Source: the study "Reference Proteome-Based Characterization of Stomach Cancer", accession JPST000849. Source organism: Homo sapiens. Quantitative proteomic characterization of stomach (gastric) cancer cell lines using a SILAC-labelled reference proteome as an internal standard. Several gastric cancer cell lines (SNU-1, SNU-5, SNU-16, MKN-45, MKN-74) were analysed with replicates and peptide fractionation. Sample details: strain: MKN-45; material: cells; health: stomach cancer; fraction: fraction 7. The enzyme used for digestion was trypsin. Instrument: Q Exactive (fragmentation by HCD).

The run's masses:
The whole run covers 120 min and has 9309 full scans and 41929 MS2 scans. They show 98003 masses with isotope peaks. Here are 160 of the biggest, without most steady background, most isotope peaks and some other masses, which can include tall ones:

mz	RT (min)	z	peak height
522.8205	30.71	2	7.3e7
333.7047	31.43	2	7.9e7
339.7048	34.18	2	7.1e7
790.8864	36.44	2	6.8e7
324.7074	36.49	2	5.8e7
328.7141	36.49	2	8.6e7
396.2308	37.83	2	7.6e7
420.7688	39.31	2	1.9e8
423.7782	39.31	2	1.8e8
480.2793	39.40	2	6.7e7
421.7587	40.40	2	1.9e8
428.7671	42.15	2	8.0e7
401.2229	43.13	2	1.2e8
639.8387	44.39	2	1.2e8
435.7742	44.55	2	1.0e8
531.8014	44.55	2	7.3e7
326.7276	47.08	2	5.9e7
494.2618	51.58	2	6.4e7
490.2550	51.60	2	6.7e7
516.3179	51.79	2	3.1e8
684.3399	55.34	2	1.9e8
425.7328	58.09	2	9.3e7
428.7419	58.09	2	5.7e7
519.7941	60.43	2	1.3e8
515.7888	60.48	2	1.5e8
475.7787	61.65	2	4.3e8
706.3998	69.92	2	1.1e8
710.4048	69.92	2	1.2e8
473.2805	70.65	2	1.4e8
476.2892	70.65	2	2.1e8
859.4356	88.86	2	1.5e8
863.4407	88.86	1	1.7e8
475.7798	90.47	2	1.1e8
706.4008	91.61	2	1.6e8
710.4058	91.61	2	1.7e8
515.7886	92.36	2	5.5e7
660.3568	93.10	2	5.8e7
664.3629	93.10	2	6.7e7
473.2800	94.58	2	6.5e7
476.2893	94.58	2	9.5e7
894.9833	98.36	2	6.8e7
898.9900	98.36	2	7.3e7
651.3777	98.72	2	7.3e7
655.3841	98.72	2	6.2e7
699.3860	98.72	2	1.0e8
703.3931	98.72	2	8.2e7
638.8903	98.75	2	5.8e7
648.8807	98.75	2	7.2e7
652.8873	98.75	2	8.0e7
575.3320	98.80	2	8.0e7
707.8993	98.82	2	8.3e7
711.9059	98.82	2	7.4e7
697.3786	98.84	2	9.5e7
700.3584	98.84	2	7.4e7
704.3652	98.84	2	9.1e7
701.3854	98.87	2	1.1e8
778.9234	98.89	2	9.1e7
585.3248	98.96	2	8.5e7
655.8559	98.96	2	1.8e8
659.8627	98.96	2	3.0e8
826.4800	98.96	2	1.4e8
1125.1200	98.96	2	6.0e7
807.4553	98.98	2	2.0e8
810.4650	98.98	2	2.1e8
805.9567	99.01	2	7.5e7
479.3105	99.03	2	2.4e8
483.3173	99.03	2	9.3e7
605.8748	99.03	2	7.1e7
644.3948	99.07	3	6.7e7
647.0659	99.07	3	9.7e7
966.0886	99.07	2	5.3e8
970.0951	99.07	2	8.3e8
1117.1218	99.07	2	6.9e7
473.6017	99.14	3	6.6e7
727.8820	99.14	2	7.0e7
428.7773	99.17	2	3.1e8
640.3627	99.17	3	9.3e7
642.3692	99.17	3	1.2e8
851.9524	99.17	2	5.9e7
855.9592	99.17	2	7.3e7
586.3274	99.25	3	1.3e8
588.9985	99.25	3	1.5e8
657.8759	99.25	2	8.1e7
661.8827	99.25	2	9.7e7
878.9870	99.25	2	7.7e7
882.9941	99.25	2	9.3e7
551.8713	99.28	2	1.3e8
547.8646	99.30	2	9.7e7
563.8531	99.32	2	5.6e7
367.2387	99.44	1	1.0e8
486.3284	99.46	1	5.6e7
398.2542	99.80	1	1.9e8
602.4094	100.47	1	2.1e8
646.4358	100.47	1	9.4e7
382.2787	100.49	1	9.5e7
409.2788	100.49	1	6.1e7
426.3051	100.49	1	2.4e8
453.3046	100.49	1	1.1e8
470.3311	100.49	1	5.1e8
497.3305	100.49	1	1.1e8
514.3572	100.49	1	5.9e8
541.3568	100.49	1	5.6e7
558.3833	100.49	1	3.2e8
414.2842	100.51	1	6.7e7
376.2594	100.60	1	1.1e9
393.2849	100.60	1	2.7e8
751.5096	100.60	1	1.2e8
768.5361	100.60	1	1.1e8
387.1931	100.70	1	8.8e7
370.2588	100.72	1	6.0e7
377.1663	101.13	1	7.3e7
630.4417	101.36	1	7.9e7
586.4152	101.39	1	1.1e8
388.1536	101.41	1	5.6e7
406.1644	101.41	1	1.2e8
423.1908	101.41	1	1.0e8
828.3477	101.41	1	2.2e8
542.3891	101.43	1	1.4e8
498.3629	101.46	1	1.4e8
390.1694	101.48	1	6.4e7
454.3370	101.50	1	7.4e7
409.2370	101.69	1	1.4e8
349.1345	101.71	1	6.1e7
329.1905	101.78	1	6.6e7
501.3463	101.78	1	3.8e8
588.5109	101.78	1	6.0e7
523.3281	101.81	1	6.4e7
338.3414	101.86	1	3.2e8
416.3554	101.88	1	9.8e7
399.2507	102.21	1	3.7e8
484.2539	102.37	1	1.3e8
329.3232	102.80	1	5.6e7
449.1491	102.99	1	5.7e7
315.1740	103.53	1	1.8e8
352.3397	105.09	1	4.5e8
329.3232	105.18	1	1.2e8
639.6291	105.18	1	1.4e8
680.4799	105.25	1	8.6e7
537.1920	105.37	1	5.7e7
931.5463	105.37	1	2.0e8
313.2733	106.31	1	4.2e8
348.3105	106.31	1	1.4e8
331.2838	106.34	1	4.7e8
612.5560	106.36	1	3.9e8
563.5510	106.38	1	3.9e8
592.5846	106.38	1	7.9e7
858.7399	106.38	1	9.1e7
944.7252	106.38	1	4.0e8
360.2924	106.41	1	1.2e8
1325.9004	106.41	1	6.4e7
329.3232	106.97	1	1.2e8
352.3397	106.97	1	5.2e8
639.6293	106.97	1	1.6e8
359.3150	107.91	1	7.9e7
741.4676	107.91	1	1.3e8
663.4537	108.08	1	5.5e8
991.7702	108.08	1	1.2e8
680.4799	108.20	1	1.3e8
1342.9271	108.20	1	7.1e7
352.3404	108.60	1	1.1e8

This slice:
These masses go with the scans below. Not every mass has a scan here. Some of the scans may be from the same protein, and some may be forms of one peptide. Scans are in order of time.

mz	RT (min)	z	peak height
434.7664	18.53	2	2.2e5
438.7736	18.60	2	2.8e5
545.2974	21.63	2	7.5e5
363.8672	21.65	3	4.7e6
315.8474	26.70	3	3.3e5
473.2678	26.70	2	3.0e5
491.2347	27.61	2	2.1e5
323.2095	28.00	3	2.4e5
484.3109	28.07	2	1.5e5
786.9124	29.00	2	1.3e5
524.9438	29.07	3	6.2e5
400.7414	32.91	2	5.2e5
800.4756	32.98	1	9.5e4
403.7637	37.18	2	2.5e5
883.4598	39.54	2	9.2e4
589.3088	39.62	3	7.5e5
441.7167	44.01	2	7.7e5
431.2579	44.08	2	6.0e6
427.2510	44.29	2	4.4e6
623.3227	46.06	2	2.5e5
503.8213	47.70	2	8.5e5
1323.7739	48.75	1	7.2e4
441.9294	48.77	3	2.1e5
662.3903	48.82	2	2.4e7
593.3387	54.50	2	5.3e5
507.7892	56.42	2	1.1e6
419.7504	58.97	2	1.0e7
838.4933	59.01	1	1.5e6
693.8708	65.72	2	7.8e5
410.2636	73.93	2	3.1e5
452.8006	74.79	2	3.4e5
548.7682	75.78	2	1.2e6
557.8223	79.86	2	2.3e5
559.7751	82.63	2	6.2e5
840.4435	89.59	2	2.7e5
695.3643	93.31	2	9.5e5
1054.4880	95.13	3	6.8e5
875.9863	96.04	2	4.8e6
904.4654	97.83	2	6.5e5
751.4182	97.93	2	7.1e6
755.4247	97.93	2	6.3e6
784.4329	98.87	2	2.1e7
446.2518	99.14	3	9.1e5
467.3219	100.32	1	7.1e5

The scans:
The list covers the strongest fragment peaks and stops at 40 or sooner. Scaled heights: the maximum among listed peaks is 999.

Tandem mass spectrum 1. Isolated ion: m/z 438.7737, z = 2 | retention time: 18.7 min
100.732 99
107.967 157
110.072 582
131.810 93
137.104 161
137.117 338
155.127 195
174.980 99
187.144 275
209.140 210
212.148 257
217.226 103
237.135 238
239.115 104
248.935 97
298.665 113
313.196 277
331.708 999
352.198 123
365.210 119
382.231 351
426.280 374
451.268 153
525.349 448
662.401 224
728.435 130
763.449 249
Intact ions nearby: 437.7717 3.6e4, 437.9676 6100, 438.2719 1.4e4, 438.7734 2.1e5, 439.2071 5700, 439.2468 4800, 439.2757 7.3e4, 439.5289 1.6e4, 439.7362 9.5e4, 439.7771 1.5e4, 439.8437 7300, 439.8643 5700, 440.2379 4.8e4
Assigned peaks: imm H = 110.07, y1-H2O = 137.12, y1 = 155.13, a2 = 187.14, internal HV-CO = 209.14, y2 = 212.15, internal HV = 237.14, internal TH = 239.12, y3 = 313.20, y6++ = 331.71, b3 = 352.20, y7++ = 382.23, y4 = 426.28, b4 = 451.27, y5 = 525.35, y6 = 662.40, y7 = 763.45
ID: LTHVLTGK[Label:13C(6)15N(2)] [almost certain, 99%]

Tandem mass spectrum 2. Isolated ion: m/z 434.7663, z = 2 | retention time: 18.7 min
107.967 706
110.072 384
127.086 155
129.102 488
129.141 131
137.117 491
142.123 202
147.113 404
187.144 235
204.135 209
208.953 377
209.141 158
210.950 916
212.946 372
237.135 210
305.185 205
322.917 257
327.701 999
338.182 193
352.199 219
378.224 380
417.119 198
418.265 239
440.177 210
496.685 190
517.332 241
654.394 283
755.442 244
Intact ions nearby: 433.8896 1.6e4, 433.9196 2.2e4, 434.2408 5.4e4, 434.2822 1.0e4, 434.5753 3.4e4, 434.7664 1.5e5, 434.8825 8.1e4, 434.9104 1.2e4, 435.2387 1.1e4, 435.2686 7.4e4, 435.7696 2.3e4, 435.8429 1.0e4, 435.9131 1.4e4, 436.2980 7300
Against scan 1, this peptide measures about 8.01 Da lighter. Recurring here: that scan's b3. Shifted by that mass: that scan's y1 to 147.11, y2 to 204.14, y3 to 305.19, y4 to 418.27, y5 to 517.33.
Assigned peaks: imm H = 110.07, y1-H2O = 129.10, y1 = 147.11, a2 = 187.14, y2 = 204.14, internal HV-CO = 209.14, internal HV = 237.14, y3 = 305.19, y6++ = 327.70, internal THV = 338.18, b3 = 352.20, y7++ = 378.22, y4 = 418.27, y5 = 517.33, y6 = 654.39, y7 = 755.44
ID: LTHVLTGK [almost certain, 99%]

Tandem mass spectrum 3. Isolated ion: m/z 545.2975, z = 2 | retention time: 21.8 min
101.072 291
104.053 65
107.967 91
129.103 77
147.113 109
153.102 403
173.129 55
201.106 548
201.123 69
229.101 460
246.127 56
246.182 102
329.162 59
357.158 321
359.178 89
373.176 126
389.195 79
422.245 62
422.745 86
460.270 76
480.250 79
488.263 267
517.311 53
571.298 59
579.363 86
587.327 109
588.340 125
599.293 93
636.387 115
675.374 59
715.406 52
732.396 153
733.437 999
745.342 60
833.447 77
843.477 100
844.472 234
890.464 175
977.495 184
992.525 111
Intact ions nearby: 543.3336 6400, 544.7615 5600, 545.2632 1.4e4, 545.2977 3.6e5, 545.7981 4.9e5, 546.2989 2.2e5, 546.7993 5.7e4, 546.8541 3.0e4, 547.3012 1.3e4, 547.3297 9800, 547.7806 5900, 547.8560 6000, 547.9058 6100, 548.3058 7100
Assigned peaks: imm Q = 101.07, imm M = 104.05, y1-H2O = 129.10, y1 = 147.11, a2 = 201.11, b2 = 229.10, y2 = 246.18, a3 = 329.16, b3 = 357.16, b7++ = 373.18, internal PGPH = 389.20, y8-NH3++ = 422.75, y9-NH3++ = 488.26, y5 = 579.36, internal PGPHVV = 587.33, y6 = 636.39, y7 = 733.44, b7 = 745.34, y8-NH3 = 844.47, y9 = 992.53
ID: PMQPGPHVVK [almost certain, 99%]

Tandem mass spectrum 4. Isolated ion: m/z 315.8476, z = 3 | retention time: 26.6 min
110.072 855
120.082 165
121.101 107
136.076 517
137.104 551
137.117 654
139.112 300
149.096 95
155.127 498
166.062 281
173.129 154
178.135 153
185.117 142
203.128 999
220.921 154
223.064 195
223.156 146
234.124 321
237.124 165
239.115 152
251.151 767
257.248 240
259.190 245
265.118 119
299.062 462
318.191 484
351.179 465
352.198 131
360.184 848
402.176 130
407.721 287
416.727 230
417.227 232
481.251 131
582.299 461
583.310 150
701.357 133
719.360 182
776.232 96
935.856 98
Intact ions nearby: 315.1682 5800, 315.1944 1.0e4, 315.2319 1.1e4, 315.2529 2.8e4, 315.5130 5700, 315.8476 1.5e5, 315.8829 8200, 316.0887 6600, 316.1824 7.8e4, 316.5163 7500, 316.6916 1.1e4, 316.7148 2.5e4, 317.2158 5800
Assigned peaks: imm H = 110.07, imm Y = 136.08, y1-H2O = 137.12, y1 = 155.13, internal LH-CO = 223.16, internal TY-CO = 237.12, internal HT = 239.12, internal LH = 251.15, internal TY = 265.12, y2 = 318.19, y5-H2O++ = 351.18, internal LHT = 352.20, y5++ = 360.18, internal HTY = 402.18, y6-H2O++ = 407.72, y6++ = 416.73, y6++ isotope = 417.23, y3 = 481.25, y4 = 582.30, y5-H2O = 701.36, y5 = 719.36
ID: ILHTYYK[Label:13C(6)15N(2)] [almost certain, 99%]

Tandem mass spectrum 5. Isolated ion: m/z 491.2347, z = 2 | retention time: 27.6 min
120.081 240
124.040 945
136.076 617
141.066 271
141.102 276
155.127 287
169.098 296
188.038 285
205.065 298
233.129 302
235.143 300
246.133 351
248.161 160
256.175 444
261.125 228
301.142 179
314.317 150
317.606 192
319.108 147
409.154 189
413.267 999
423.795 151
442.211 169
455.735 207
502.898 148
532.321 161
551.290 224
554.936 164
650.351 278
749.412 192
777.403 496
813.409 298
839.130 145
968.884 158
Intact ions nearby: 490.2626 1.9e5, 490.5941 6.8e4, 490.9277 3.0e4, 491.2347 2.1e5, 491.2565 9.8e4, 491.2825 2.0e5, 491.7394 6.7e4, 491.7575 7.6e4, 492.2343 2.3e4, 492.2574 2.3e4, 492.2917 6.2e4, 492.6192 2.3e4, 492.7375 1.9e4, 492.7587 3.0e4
Assigned peaks: imm Y = 136.08, b2-CH4SO = 141.07, y1 = 155.13, b2 = 205.07, y2 = 256.18, b3 = 319.11, internal NMY = 409.15, y4 = 532.32, y6 = 777.40
ID: GM[Oxidation]NMYLTK[Label:13C(6)15N(2)] [almost certain, 99%]

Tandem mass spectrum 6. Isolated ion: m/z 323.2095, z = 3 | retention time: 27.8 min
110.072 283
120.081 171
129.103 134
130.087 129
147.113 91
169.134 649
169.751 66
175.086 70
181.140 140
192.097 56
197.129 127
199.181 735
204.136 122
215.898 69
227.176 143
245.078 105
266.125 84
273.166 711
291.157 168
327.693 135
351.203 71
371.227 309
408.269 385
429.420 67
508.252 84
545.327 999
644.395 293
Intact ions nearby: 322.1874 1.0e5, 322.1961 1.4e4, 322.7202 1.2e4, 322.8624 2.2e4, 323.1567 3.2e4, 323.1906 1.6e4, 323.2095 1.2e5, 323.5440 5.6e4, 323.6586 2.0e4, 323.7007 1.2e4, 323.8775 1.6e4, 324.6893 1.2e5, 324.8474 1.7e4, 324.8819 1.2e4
Assigned peaks: imm H = 110.07, internal PV-CO = 169.13, y1 = 181.14, internal PV = 197.13, a2 = 199.18, b2 = 227.18, internal HQ = 266.13, y4++ = 273.17, y6++ = 371.23, y3 = 408.27, y4 = 545.33, y5 = 644.40
ID: LIPVHQVR[Label:13C(6)] [almost certain, 99%]

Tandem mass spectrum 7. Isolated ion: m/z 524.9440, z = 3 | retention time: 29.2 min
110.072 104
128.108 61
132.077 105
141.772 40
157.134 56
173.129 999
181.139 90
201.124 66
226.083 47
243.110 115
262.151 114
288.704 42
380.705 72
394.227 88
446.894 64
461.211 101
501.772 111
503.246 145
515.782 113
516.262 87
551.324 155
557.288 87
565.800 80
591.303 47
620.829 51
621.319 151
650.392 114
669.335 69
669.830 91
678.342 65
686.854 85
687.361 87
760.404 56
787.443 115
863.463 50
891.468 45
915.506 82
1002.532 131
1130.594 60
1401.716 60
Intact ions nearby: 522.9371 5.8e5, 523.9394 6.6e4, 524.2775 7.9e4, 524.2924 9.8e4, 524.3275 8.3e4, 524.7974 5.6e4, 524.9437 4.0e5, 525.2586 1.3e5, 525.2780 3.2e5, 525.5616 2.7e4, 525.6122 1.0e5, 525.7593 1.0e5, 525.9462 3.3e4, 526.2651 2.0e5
Assigned peaks: imm H = 110.07, a2 = 173.13, y1 = 181.14, b2 = 201.12, internal NQ = 243.11, y6++ = 394.23, y9++ = 501.77, b10-NH3++ = 503.25, y4 = 551.32, y10-NH3++ = 557.29, y10++ = 565.80, y11-H2O++ = 620.83, y11-NH3++ = 621.32, y5 = 650.39, y12-NH3++ = 678.34, y12++ = 686.85, y12++ isotope = 687.36, y6 = 787.44, y8 = 915.51, y9 = 1002.53, y10 = 1130.59
ID: SINQQSGAHVELQR[Label:13C(6)] [almost certain, 99%]

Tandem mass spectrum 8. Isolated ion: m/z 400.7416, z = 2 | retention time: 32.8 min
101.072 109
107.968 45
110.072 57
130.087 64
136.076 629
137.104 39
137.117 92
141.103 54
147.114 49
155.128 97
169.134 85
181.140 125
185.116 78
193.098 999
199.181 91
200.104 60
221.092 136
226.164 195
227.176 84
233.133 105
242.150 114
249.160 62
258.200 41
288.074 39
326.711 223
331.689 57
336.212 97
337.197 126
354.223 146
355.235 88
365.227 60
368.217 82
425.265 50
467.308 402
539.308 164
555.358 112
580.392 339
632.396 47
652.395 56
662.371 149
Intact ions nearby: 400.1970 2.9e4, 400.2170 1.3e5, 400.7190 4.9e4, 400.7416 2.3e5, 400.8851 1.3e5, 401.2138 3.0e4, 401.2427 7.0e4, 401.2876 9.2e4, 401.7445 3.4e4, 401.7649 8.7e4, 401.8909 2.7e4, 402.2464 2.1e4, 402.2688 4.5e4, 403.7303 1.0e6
Assigned peaks: imm Q = 101.07, imm Y = 136.08, y1-H2O = 137.12, y1 = 155.13, a2 = 193.10, internal IL-CO = 199.18, internal QA = 200.10, b2 = 221.09, y2 = 226.16, internal IL = 227.18, internal LQ = 242.15, y3-H2O = 336.21, y3-NH3 = 337.20, y3 = 354.22, internal ILQ = 355.24, y4 = 467.31, y5 = 580.39
ID: GYILQAK[Label:13C(6)15N(2)] [almost certain, 99%]

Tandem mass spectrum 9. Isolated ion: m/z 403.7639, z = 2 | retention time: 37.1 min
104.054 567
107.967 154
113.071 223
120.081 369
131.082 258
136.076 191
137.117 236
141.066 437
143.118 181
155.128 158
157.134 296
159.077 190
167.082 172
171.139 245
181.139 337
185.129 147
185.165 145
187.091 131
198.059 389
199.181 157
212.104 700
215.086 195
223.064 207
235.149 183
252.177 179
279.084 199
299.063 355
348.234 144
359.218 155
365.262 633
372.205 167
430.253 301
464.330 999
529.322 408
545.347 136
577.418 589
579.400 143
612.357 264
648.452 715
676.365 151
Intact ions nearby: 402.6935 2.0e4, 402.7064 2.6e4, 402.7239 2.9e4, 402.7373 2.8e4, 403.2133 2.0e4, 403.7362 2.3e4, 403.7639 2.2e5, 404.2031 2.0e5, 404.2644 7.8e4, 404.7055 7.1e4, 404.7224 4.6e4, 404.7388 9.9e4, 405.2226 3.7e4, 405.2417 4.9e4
Assigned peaks: a2 = 131.08, b2-H2O = 141.07, internal AL-CO = 157.13, b2 = 159.08, y1 = 181.14, internal AL = 185.13, b3-H2O = 212.10, y2-NH3 = 235.15, y2 = 252.18, y3-NH3 = 348.23, y3 = 365.26, y4 = 464.33, y5 = 577.42, y6 = 648.45
ID: GTALVLAR[Label:13C(6)] [almost certain, 99%]

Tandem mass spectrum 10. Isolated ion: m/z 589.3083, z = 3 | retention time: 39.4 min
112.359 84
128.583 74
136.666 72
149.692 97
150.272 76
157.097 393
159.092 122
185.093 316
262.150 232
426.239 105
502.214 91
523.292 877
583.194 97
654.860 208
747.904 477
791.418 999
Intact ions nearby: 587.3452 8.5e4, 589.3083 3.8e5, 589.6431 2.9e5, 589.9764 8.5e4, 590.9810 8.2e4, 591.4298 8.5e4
Assigned peaks: a2 = 157.10, imm W = 159.09, b2 = 185.09, y5++ = 262.15, y4 = 426.24, y5 = 523.29, y12++ = 654.86, y13++ = 747.90, y14++ = 791.42
ID: SPSWQR[Label:13C(6)]PNQGVPSTGR[Label:13C(6)] [highly likely, 90%]

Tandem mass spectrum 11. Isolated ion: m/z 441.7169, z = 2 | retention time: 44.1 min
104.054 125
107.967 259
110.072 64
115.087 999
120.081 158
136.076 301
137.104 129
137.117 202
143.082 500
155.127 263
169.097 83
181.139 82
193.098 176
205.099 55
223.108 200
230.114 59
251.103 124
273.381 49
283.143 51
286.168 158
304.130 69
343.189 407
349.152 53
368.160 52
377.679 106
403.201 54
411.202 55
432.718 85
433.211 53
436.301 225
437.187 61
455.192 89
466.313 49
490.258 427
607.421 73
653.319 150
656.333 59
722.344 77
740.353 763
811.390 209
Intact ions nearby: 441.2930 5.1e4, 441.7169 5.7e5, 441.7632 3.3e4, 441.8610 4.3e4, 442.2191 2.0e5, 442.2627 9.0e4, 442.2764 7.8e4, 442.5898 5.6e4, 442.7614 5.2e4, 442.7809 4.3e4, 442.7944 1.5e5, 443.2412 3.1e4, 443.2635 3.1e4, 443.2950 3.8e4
Assigned peaks: imm M = 104.05, a2 = 115.09, imm F = 120.08, imm Y = 136.08, y1-H2O = 137.12, b2 = 143.08, y1 = 155.13, internal FG = 205.10, internal SY-CO = 223.11, b3 = 230.11, internal SY = 251.10, y2 = 286.17, y3 = 343.19, internal YFG = 368.16, internal SYFG = 455.19, y4 = 490.26, y5 = 653.32, y6-H2O = 722.34, y6 = 740.35, y7 = 811.39
ID: AASYFGMK[Label:13C(6)15N(2)] [almost certain, 99%]

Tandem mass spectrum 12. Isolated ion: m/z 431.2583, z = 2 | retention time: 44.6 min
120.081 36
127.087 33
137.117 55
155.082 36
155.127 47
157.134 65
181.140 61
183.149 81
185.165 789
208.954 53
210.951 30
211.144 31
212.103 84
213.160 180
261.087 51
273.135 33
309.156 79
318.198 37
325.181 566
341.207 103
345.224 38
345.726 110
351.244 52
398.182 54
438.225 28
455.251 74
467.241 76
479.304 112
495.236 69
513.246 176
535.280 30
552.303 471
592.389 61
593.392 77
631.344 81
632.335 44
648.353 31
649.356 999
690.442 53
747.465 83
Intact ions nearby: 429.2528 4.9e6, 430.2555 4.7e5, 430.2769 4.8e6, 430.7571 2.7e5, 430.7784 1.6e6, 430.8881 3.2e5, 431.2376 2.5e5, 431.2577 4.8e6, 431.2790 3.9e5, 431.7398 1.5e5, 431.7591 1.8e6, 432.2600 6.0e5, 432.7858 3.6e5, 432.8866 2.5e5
Assigned peaks: y1-H2O = 137.12, y1 = 155.13, internal LP-CO = 183.15, a2 = 185.17, internal LP = 211.14, internal PN = 212.10, b2 = 213.16, internal PPN = 309.16, y5++ = 325.18, y2 = 341.21, internal PNW = 398.18, y3-NH3 = 438.23, y3 = 455.25, internal PPNW = 495.24, y4-NH3 = 535.28, y4 = 552.30, y5-NH3 = 632.34, y5 = 649.36
ID: VLPPNWK[Label:13C(6)15N(2)] [almost certain, 99%]

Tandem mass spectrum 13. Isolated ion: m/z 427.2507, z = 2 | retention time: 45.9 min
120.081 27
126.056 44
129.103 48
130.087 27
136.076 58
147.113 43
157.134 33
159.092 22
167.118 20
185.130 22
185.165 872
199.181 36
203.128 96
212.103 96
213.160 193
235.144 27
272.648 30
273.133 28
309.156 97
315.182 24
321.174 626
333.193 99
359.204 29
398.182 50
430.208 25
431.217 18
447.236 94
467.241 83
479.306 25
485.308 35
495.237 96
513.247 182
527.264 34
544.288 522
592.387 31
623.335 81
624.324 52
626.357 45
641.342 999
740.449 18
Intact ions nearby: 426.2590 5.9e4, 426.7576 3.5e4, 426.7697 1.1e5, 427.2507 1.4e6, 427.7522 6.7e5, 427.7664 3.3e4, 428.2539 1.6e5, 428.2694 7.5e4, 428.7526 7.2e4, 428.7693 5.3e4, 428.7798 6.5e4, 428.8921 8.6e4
Compared with scan 12, the neutral mass is about 8.02 Da lighter. Shared peaks include scan 12's b2. Shifted by that mass: scan 12's y1 to 147.11, y2 to 333.19, y3 to 447.24, y4 to 544.29, y5 to 641.34.
Assigned peaks: y1-H2O = 129.10, y1-NH3 = 130.09, y1 = 147.11, imm W = 159.09, a2 = 185.17, internal PN = 212.10, b2 = 213.16, y4++ = 272.65, internal PPN = 309.16, y2-H2O = 315.18, y5++ = 321.17, y2 = 333.19, internal PNW = 398.18, y3-NH3 = 430.21, y3 = 447.24, internal PPNW = 495.24, y4-NH3 = 527.26, y4 = 544.29, y5 = 641.34
ID: VLPPNWK [almost certain, 98%]

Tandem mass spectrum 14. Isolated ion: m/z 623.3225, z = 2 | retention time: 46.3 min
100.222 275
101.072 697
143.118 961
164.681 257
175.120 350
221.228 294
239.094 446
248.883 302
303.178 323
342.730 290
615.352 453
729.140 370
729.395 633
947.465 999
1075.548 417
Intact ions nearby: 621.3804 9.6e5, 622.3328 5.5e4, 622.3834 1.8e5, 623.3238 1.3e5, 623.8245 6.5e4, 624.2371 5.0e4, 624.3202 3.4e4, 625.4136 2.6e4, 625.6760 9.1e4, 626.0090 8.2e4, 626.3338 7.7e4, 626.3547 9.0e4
Assigned peaks: imm Q = 101.07, a2 = 143.12, y1 = 175.12, y2 = 303.18, y5 = 615.35, y6 = 729.40, y8 = 947.47, y9 = 1075.55
ID: GLQSMNQALQR [almost certain, 99%]

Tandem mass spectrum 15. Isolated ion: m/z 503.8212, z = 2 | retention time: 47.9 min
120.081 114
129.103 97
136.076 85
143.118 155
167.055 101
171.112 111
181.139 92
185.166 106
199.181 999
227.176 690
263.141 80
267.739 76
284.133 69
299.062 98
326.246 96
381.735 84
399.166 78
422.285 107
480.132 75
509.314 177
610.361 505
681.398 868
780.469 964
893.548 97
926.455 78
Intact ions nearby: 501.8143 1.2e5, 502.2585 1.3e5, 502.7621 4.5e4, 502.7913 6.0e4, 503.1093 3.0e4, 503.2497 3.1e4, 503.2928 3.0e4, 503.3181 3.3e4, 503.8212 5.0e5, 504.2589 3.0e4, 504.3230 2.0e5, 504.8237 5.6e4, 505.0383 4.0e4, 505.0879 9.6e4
Assigned peaks: internal VA-CO = 143.12, internal VA = 171.11, y1 = 181.14, a2 = 199.18, b2 = 227.18, b3 = 326.25, y8-H2O++ = 381.74, y4 = 422.29, y5 = 509.31, y6 = 610.36, y7 = 681.40, y8 = 780.47, y9 = 893.55
ID: LLVATSVAAR[Label:13C(6)] [almost certain, 99%]

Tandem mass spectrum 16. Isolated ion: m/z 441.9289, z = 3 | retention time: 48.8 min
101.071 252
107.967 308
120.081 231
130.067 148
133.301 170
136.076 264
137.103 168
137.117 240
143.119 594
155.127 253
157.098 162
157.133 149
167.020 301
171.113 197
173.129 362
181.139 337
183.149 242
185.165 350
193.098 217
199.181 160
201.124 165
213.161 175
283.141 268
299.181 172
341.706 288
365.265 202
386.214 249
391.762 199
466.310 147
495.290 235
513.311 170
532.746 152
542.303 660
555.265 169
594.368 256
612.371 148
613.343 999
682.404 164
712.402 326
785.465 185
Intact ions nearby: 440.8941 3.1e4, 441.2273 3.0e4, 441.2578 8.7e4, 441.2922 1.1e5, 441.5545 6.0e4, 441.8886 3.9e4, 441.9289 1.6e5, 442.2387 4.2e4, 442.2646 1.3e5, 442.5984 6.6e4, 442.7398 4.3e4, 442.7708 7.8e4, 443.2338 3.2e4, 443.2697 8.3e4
Assigned peaks: imm Q = 101.07, y1-H2O = 137.12, y1 = 155.13, a2 = 185.17, b2 = 213.16, y3 = 299.18, y4 = 386.21, b5-H2O = 495.29, b5 = 513.31, y6 = 542.30, b6-H2O = 594.37, b6 = 612.37, y7 = 613.34, y8 = 712.40
ID: VLQATVVAVGSGSK[Label:13C(6)15N(2)] [almost certain, 99%]

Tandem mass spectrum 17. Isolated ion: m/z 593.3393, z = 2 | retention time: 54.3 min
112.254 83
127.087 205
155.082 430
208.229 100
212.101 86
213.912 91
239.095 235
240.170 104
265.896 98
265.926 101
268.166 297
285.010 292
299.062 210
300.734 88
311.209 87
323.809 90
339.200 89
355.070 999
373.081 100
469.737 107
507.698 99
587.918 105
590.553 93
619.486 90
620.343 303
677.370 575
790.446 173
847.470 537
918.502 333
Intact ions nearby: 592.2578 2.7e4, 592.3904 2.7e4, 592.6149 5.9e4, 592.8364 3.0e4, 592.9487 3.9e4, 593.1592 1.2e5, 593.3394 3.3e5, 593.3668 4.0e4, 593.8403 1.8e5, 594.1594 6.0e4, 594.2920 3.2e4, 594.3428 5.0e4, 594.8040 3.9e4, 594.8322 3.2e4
Assigned peaks: a2 = 127.09, b2 = 155.08, internal GPG = 212.10, a3 = 240.17, b3 = 268.17, a4 = 311.21, b4 = 339.20, y6 = 620.34, y7 = 677.37, y8 = 790.45, y9 = 847.47, y10 = 918.50
ID: GPLAGLGPGSTPR[Label:13C(6)] [almost certain, 99%]

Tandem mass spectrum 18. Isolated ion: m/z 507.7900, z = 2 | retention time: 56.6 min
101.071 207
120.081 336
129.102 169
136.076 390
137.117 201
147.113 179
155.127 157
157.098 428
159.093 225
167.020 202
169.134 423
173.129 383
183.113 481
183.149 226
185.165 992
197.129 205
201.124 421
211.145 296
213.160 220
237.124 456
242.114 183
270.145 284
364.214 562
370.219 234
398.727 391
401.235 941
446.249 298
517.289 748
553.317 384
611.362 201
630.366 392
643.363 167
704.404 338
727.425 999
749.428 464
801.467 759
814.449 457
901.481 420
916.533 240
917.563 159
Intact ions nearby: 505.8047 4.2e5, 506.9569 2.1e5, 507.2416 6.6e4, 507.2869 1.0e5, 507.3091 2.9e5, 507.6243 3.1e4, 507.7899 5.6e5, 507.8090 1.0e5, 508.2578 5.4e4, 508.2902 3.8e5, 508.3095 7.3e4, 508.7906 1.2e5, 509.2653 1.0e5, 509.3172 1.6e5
Assigned peaks: imm F = 120.08, y1-H2O = 137.12, y1 = 155.13, a2 = 173.13, b2-H2O = 183.11, internal PL-CO = 183.15, b2 = 201.12, internal PL = 211.15, b3-H2O = 270.15, y6++ = 364.21, y3 = 370.22, y7-H2O++ = 398.73, y4 = 517.29, y5 = 630.37, y6 = 727.43, y7 = 814.45, y8 = 901.48
ID: ISSPLFNTK[Label:13C(6)15N(2)] [almost certain, 99%]

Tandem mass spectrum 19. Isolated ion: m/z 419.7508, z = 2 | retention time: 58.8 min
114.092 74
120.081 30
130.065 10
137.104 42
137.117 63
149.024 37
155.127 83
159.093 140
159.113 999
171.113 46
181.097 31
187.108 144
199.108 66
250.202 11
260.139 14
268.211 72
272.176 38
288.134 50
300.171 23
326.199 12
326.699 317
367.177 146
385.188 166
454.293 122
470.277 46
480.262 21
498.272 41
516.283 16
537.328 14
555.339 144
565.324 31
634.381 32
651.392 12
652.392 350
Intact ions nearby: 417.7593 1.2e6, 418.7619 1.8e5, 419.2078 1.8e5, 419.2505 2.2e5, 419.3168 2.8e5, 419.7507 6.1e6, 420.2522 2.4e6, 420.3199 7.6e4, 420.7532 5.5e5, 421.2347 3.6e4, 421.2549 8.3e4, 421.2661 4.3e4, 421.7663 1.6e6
Assigned peaks: y1-H2O = 137.12, y1 = 155.13, imm W = 159.09, a2 = 159.11, internal PT-CO = 171.11, internal PT-H2O = 181.10, b2 = 187.11, internal PT = 199.11, y2-H2O = 250.20, internal TW-CO = 260.14, y2 = 268.21, internal WL-CO = 272.18, internal TW = 288.13, internal WL = 300.17, y5++ = 326.70, internal PTW-H2O = 367.18, internal PTW = 385.19, y3 = 454.29, internal PTWL = 498.27, y4-H2O = 537.33, y4 = 555.34, y5-H2O = 634.38, y5 = 652.39
ID: SVPTWLK[Label:13C(6)15N(2)] [almost certain, 99%]

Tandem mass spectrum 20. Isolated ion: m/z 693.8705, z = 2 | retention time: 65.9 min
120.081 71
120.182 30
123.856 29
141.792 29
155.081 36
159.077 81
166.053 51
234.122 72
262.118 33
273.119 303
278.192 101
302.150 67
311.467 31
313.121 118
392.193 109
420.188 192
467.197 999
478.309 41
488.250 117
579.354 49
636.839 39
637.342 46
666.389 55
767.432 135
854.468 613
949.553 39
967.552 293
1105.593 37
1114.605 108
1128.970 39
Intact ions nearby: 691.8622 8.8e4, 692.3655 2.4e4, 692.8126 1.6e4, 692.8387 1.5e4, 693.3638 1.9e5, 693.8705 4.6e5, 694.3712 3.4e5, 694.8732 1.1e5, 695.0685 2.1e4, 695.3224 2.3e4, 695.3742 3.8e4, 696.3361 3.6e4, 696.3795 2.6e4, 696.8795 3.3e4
Assigned peaks: imm F = 120.08, b2 = 159.08, internal NF-CO = 234.12, internal NF = 262.12, b3 = 273.12, y2 = 278.19, a4 = 392.19, b4 = 420.19, y4 = 478.31, y5 = 579.35, y6 = 666.39, y7 = 767.43, y8 = 854.47, y9 = 967.55
ID: TGNFISTSTSLPR[Label:13C(6)] [almost certain, 99%]

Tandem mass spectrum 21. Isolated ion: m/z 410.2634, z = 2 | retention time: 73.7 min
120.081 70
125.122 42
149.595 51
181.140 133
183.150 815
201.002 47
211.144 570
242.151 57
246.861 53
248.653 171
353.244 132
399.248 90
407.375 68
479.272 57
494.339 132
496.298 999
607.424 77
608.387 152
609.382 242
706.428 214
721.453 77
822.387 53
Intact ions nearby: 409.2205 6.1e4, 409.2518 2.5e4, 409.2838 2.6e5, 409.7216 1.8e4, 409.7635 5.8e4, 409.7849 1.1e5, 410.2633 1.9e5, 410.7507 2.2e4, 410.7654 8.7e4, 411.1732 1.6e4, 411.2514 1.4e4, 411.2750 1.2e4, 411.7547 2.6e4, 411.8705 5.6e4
Assigned peaks: imm F = 120.08, y1 = 181.14, a2 = 183.15, b2 = 211.14, y4++ = 248.65, y3 = 399.25, y4-NH3 = 479.27, y4 = 496.30, y5 = 609.38, y6 = 706.43
ID: LPLPAFR[Label:13C(6)] [almost certain, 99%]

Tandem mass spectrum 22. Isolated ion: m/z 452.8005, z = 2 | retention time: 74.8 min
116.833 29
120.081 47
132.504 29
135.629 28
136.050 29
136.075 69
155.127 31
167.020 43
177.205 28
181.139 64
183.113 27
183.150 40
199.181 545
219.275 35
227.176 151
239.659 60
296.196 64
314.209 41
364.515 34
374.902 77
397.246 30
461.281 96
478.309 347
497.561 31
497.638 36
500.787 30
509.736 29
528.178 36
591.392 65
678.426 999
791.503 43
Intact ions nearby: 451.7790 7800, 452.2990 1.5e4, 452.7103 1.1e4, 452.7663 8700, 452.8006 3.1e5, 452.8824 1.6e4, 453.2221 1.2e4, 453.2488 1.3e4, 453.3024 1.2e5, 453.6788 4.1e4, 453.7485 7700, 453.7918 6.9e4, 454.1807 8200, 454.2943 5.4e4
Assigned peaks: y1 = 181.14, a2 = 199.18, b2 = 227.18, y4++ = 239.66, y5++ = 296.20, b3 = 314.21, y4-NH3 = 461.28, y4 = 478.31, y5 = 591.39, y6 = 678.43, y7 = 791.50
ID: LISLPLSR[Label:13C(6)] [almost certain, 99%]

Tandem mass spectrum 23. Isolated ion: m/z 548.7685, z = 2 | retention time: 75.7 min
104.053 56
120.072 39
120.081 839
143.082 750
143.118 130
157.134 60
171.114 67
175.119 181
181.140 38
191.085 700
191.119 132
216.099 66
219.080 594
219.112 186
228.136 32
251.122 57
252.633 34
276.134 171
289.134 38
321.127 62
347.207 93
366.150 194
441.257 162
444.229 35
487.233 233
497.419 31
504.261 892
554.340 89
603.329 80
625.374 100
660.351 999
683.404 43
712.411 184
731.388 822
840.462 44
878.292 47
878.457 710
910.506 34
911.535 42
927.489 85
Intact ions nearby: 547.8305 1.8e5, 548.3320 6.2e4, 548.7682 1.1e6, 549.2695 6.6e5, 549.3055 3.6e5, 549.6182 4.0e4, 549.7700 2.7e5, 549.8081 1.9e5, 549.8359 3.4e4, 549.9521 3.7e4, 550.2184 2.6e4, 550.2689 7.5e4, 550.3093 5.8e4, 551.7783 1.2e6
Assigned peaks: imm M = 104.05, imm F = 120.08, y1 = 175.12, a2 = 191.09, internal FA-CO = 191.12, b2 = 219.08, internal FA = 219.11, internal AGV = 228.14, internal FAG = 276.13, y2-NH3 = 289.13, b3 = 366.15, y4-NH3 = 487.23, y4 = 504.26, y5 = 603.33, y6 = 660.35, y7 = 731.39, y8 = 878.46
ID: SMFAGVPTMR [almost certain, 99%]

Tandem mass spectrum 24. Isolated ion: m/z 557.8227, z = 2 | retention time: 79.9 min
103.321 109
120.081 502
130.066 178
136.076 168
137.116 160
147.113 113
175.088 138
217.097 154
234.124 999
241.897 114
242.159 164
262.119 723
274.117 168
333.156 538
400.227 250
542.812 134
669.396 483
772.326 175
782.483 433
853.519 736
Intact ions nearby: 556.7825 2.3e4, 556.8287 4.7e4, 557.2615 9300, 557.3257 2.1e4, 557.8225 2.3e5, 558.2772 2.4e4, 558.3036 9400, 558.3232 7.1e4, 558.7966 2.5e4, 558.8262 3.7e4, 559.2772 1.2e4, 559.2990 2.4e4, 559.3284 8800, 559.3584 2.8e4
Assigned peaks: imm F = 120.08, y1-H2O = 137.12, a2 = 234.12, y2 = 242.16, b2 = 262.12, b3 = 333.16, y4 = 400.23, y7 = 669.40, y8 = 782.48, y9 = 853.52
ID: NFALLGVGTSK[Label:13C(6)15N(2)] [almost certain, 99%]

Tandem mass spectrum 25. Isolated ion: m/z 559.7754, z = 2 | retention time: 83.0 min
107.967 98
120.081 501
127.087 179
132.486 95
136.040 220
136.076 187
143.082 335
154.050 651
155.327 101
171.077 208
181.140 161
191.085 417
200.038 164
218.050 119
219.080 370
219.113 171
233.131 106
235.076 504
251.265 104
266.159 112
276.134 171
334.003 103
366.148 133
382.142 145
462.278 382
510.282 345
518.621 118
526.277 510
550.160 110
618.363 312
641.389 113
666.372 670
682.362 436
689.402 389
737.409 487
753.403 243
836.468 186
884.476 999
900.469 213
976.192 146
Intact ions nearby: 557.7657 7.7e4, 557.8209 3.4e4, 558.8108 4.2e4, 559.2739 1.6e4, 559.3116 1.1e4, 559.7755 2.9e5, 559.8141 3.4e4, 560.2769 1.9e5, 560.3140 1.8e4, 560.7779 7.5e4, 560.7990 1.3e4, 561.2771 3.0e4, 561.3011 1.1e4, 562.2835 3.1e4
Assigned peaks: imm F = 120.08, b2-CH4SO = 171.08, y1 = 181.14, b2 = 235.08, internal FAG = 276.13, internal M[Oxidation]FA = 366.15, b3 = 382.14, y4 = 510.28, y6 = 666.37, y7 = 737.41, y8 = 884.48
ID: SM[Oxidation]FAGVPTMR[Label:13C(6)] [highly likely, 95%] / SMFAGVPTM[Oxidation]R[Label:13C(6)] [less likely, 5%]

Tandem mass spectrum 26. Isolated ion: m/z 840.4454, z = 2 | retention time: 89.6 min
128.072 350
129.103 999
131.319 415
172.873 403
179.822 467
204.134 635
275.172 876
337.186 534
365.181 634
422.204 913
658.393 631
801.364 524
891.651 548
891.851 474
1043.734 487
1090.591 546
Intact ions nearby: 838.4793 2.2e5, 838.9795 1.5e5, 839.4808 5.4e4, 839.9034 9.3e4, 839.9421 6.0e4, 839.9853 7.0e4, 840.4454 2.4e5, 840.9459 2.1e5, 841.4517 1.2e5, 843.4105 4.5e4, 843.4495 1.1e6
Assigned peaks: y1-H2O = 129.10, y2 = 204.13, y3 = 275.17, a4 = 337.19, b4 = 365.18, b5 = 422.20, y7 = 658.39, y11 = 1090.59
ID: [Gln->pyro-Glu]-QPGVGPASVM[Oxidation]VGNLVAGK [highly likely, 90%]

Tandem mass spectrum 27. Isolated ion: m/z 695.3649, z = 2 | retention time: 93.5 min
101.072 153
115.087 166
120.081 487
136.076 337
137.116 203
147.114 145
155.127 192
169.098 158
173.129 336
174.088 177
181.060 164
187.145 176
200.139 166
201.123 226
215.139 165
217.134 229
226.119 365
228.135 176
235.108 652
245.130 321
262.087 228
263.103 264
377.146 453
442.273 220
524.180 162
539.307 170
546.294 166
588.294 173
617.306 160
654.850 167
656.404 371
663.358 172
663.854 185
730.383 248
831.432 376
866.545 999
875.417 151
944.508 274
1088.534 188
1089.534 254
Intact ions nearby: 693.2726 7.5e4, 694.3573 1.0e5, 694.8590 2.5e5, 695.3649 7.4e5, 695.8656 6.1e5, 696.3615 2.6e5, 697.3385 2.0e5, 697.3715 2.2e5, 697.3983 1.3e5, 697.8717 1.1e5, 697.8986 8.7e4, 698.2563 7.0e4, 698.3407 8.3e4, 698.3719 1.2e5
Assigned peaks: imm F = 120.08, y1-H2O = 137.12, y1 = 155.13, a2 = 235.11, b2 = 263.10, b3 = 377.15, y4 = 442.27, b4 = 524.18, y6 = 656.40, y8 = 866.55
ID: DFNM[Oxidation]PLTISSLK[Label:13C(6)15N(2)] [almost certain, 99%]

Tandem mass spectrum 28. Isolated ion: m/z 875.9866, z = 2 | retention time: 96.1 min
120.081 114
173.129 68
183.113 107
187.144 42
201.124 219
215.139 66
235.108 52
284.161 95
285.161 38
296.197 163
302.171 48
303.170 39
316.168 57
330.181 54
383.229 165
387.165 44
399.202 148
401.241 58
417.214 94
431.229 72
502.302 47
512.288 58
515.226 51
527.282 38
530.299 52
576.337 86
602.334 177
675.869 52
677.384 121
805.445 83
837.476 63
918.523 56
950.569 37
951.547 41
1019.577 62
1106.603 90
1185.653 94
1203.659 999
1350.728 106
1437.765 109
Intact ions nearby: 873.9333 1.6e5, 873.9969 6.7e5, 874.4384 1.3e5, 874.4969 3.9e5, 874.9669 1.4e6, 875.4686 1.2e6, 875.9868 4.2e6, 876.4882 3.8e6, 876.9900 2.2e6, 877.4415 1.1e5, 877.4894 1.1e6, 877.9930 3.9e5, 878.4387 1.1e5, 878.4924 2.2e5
Assigned peaks: imm F = 120.08, a2 = 173.13, b2-H2O = 183.11, internal TL-CO = 187.14, b2 = 201.12, internal TL = 215.14, internal SF = 235.11, internal TLS-H2O = 284.16, b3-H2O = 296.20, internal TLS = 302.17, b4-H2O = 383.23, b4 = 401.24, internal PSTLQ = 527.28, b5-H2O = 530.30, y6 = 576.34, y12++ = 602.33, y13++ = 675.87, y7 = 677.38, y8 = 805.45, y9 = 918.52, y10 = 1019.58, y11 = 1106.60, y12-H2O = 1185.65, y12 = 1203.66, y13 = 1350.73, y14 = 1437.77
ID: VTLSFPSTLQTGTGTLK [almost certain, 99%]

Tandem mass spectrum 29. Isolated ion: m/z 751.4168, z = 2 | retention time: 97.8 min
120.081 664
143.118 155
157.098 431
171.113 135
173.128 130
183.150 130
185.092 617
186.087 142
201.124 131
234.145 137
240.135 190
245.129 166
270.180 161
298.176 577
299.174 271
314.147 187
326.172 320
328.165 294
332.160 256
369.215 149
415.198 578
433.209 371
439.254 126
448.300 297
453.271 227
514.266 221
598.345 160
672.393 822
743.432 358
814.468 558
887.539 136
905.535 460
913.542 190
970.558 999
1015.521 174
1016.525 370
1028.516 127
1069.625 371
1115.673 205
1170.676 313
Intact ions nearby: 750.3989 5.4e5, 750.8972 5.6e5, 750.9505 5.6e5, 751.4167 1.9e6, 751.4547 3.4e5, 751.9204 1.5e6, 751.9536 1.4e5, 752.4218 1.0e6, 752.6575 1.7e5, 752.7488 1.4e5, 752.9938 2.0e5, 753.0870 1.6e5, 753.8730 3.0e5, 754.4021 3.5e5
Assigned peaks: imm F = 120.08, internal VA-CO = 143.12, a2 = 157.10, internal VA = 171.11, internal TV-CO = 173.13, b2 = 185.09, internal TV = 201.12, y2 = 234.15, internal AAP = 240.14, internal PF = 245.13, internal GVAA = 299.17, b3-H2O = 314.15, internal PLD = 326.17, b3 = 332.16, b4-H2O = 415.20, b4 = 433.21, internal PLDL = 439.25, b5-H2O = 514.27, y6 = 672.39, y7 = 743.43, y8 = 814.47, y9 = 913.54, y10 = 970.56, y11 = 1069.63, y12 = 1170.68
ID: SPFTVGVAAPLDLSK [almost certain, 99%]

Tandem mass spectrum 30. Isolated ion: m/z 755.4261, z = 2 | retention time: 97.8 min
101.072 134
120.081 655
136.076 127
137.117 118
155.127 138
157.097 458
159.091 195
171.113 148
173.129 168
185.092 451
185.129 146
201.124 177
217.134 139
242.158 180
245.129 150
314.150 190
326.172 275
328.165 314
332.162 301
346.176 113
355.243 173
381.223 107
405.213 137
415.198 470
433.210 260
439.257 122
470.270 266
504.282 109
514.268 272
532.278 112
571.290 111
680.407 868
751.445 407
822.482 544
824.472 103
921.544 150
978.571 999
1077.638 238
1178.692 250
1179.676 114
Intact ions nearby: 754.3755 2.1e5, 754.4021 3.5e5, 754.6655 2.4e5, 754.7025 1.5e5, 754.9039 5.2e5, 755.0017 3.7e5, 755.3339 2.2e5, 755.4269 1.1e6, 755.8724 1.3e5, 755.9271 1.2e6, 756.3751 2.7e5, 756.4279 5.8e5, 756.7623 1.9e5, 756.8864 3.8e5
Against scan 29, this peptide measures about 8.02 Da heavier. The peaks in common include scan 29's b2, b3 and b4. Moved by the same mass: scan 29's y2 to 242.16, y6 to 680.41, y7 to 751.45, y8 to 822.48, y9 to 921.54.
Assigned peaks: imm F = 120.08, y1-H2O = 137.12, y1 = 155.13, a2 = 157.10, internal VA = 171.11, internal TV-CO = 173.13, b2 = 185.09, internal TV = 201.12, internal PF-CO = 217.13, y2 = 242.16, internal PF = 245.13, b3-H2O = 314.15, internal PLD = 326.17, internal PFT-H2O = 328.17, b3 = 332.16, internal PFT = 346.18, y3 = 355.24, a4 = 405.21, b4-H2O = 415.20, b4 = 433.21, internal PLDL = 439.26, y4 = 470.27, a5 = 504.28, b5-H2O = 514.27, b5 = 532.28, b6-H2O = 571.29, y6 = 680.41, y7 = 751.45, y8 = 822.48, y9 = 921.54, y10 = 978.57, y11 = 1077.64, y12 = 1178.69
ID: SPFTVGVAAPLDLSK[Label:13C(6)15N(2)] [almost certain, 99%]

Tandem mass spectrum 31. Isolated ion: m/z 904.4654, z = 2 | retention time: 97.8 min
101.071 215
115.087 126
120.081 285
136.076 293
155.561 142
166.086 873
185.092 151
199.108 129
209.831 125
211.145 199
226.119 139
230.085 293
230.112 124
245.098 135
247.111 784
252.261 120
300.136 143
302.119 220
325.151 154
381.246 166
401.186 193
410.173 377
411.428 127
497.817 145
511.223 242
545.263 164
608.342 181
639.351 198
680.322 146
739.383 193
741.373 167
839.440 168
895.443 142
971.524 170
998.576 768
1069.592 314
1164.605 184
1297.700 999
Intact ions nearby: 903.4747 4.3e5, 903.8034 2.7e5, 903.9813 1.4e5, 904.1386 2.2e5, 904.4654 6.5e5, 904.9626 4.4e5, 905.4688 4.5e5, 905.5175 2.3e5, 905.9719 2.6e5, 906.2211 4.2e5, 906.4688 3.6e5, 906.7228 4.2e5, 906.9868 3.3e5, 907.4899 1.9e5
Assigned peaks: imm Y = 136.08, internal TP = 199.11, internal APG = 226.12, b2 = 247.11, internal PMA = 300.14, internal TPMA = 401.19, b3 = 410.17, b4 = 511.22, p-H2O++ = 895.44, y9 = 998.58, y12 = 1297.70
ID: VM[Oxidation]YTPMAPGNYLISVK[Label:13C(6)15N(2)] [highly likely, 90%]

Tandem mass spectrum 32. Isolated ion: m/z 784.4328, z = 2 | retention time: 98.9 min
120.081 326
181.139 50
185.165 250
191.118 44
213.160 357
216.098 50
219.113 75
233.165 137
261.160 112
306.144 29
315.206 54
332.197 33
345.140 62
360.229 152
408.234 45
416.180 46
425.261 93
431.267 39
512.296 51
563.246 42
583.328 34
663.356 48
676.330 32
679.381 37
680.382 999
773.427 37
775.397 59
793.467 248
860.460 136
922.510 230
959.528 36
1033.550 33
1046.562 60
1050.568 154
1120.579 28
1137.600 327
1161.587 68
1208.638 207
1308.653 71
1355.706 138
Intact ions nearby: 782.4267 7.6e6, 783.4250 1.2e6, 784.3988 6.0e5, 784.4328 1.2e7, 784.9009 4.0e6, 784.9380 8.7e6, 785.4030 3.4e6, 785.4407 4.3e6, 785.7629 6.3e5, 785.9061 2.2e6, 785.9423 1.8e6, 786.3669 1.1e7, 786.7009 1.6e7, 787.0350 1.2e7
Assigned peaks: imm F = 120.08, y1 = 181.14, a2 = 185.17, internal FA-CO = 191.12, b2 = 213.16, internal SQ = 216.10, internal FA = 219.11, internal LF-CO = 233.17, internal LF = 261.16, internal FAS = 306.14, internal LFA = 332.20, internal SQE = 345.14, b3 = 360.23, y3-NH3 = 408.23, internal ASQE = 416.18, y3 = 425.26, b4 = 431.27, y4 = 512.30, y5 = 583.33, y6-NH3 = 663.36, y6 = 680.38, b7 = 775.40, y7 = 793.47, y8 = 922.51, y9-NH3 = 1033.55, y9 = 1050.57, y10-NH3 = 1120.58, y10 = 1137.60, y11 = 1208.64, y12 = 1355.71
ID: VLFASQEIPASPFR[Label:13C(6)] [almost certain, 99%]

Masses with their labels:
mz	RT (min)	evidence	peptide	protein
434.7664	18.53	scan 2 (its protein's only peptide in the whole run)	LTHVLTGK	SDF2L1 (rests on one peptide)
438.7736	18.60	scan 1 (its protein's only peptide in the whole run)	LTHVLTGK[Label:13C(6)15N(2)]	SDF2L1 (rests on one peptide)
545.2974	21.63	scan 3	PMQPGPHVVK	FLNB
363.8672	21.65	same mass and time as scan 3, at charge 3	PMQPGPHVVK	FLNB
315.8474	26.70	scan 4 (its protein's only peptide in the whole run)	ILHTYYK[Label:13C(6)15N(2)]	EIF3CL (or a close relative) (rests on one peptide)
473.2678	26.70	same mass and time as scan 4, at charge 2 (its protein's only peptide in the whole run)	ILHTYYK[Label:13C(6)15N(2)]	EIF3CL (or a close relative) (rests on one peptide)
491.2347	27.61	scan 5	GM[Oxidation]NMYLTK[Label:13C(6)15N(2)]	NPEPPS (or a close relative)
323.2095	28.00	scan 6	LIPVHQVR[Label:13C(6)]	UTP18
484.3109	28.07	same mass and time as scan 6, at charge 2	LIPVHQVR[Label:13C(6)]	UTP18
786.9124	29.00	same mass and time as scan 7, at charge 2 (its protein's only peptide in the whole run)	SINQQSGAHVELQR[Label:13C(6)]	FUBP3 (rests on one peptide)
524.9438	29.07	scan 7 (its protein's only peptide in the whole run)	SINQQSGAHVELQR[Label:13C(6)]	FUBP3 (rests on one peptide)
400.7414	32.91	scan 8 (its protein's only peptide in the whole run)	GYILQAK[Label:13C(6)15N(2)]	GCLM (rests on one peptide)
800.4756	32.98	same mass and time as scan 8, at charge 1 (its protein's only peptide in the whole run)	GYILQAK[Label:13C(6)15N(2)]	GCLM (rests on one peptide)
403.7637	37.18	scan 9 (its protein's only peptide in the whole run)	GTALVLAR[Label:13C(6)]	TNPO3 (rests on one peptide)
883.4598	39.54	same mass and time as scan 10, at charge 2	SPSWQR[Label:13C(6)]PNQGVPSTGR[Label:13C(6)]	PDLIM5
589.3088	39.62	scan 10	SPSWQR[Label:13C(6)]PNQGVPSTGR[Label:13C(6)]	PDLIM5
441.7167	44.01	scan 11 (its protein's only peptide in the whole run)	AASYFGMK[Label:13C(6)15N(2)]	SGPL1 (rests on one peptide)
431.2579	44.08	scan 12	VLPPNWK[Label:13C(6)15N(2)]	RPS13 (or a close relative)
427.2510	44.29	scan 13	VLPPNWK	RPS13 (or a close relative)
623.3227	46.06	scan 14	GLQSMNQALQR	RABL6
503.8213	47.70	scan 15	LLVATSVAAR[Label:13C(6)]	DDX46
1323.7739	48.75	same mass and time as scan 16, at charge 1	VLQATVVAVGSGSK[Label:13C(6)15N(2)]	HSPE1
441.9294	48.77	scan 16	VLQATVVAVGSGSK[Label:13C(6)15N(2)]	HSPE1
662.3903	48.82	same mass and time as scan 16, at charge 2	VLQATVVAVGSGSK[Label:13C(6)15N(2)]	HSPE1
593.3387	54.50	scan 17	GPLAGLGPGSTPR[Label:13C(6)]	NUP133
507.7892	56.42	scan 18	ISSPLFNTK[Label:13C(6)15N(2)]	OGT
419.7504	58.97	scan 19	SVPTWLK[Label:13C(6)15N(2)]	RPS13
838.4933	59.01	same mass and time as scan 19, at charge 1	SVPTWLK[Label:13C(6)15N(2)]	RPS13
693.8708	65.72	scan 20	TGNFISTSTSLPR[Label:13C(6)]	UTP18
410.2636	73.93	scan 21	LPLPAFR[Label:13C(6)]	RABL6
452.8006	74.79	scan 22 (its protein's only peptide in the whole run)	LISLPLSR[Label:13C(6)]	CHRAC1 (rests on one peptide)
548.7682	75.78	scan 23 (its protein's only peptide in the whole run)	SMFAGVPTMR	SURF4 (rests on one peptide)
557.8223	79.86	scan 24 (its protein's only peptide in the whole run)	NFALLGVGTSK[Label:13C(6)15N(2)]	UBA6 (rests on one peptide)
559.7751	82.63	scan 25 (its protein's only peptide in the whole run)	SM[Oxidation]FAGVPTMR[Label:13C(6)] (site uncertain)	SURF4 (rests on one peptide)
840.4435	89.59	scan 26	[Gln->pyro-Glu]-QPGVGPASVM[Oxidation]VGNLVAGK	DIP2B
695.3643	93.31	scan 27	DFNM[Oxidation]PLTISSLK[Label:13C(6)15N(2)]	PDLIM5
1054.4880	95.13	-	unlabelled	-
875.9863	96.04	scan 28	VTLSFPSTLQTGTGTLK	NPEPPS (or a close relative)
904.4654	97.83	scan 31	VM[Oxidation]YTPMAPGNYLISVK[Label:13C(6)15N(2)]	FLNB
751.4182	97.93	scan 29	SPFTVGVAAPLDLSK	FLNB
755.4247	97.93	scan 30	SPFTVGVAAPLDLSK[Label:13C(6)15N(2)]	FLNB
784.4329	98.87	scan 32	VLFASQEIPASPFR[Label:13C(6)]	FLNB
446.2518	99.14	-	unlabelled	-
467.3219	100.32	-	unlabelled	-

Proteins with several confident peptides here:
- Scans 3, 29, 30, 31 and 32: 4 peptides of Filamin-B (FLNB, O75369). These scans cover residues 420-429, 823-836, 932-946 and 2440-2455 of its 2602 residues.
- Scans 5 and 28: 2 peptides of Puromycin-sensitive aminopeptidase (NPEPPS, P55786). These scans cover residues 129-145 and 460-467 of its 919 residues. Each could also come from a close relative.
- Scans 6 and 20: 2 peptides of U3 small nucleolar RNA-associated protein 18 homolog (UTP18, Q9Y5J1). These scans cover residues 221-233 and 330-337 of its 556 residues.
- Scans 10 and 27: 2 peptides of PDZ and LIM domain protein 5 (PDLIM5, Q96HC4). These scans cover residues 23-34 and 360-375 of its 596 residues.
- Scans 12, 13 and 19: 2 peptides of Small ribosomal subunit protein uS15 (RPS13, P62277). These scans cover residues 21-27 and 134-140 of its 151 residues. 1 of the peptides could also come from a close relative.
- Scans 14 and 21: 2 peptides of Rab-like protein 6 (RABL6, Q3YEC7). These scans cover residues 24-34 and 614-620 of its 729 residues.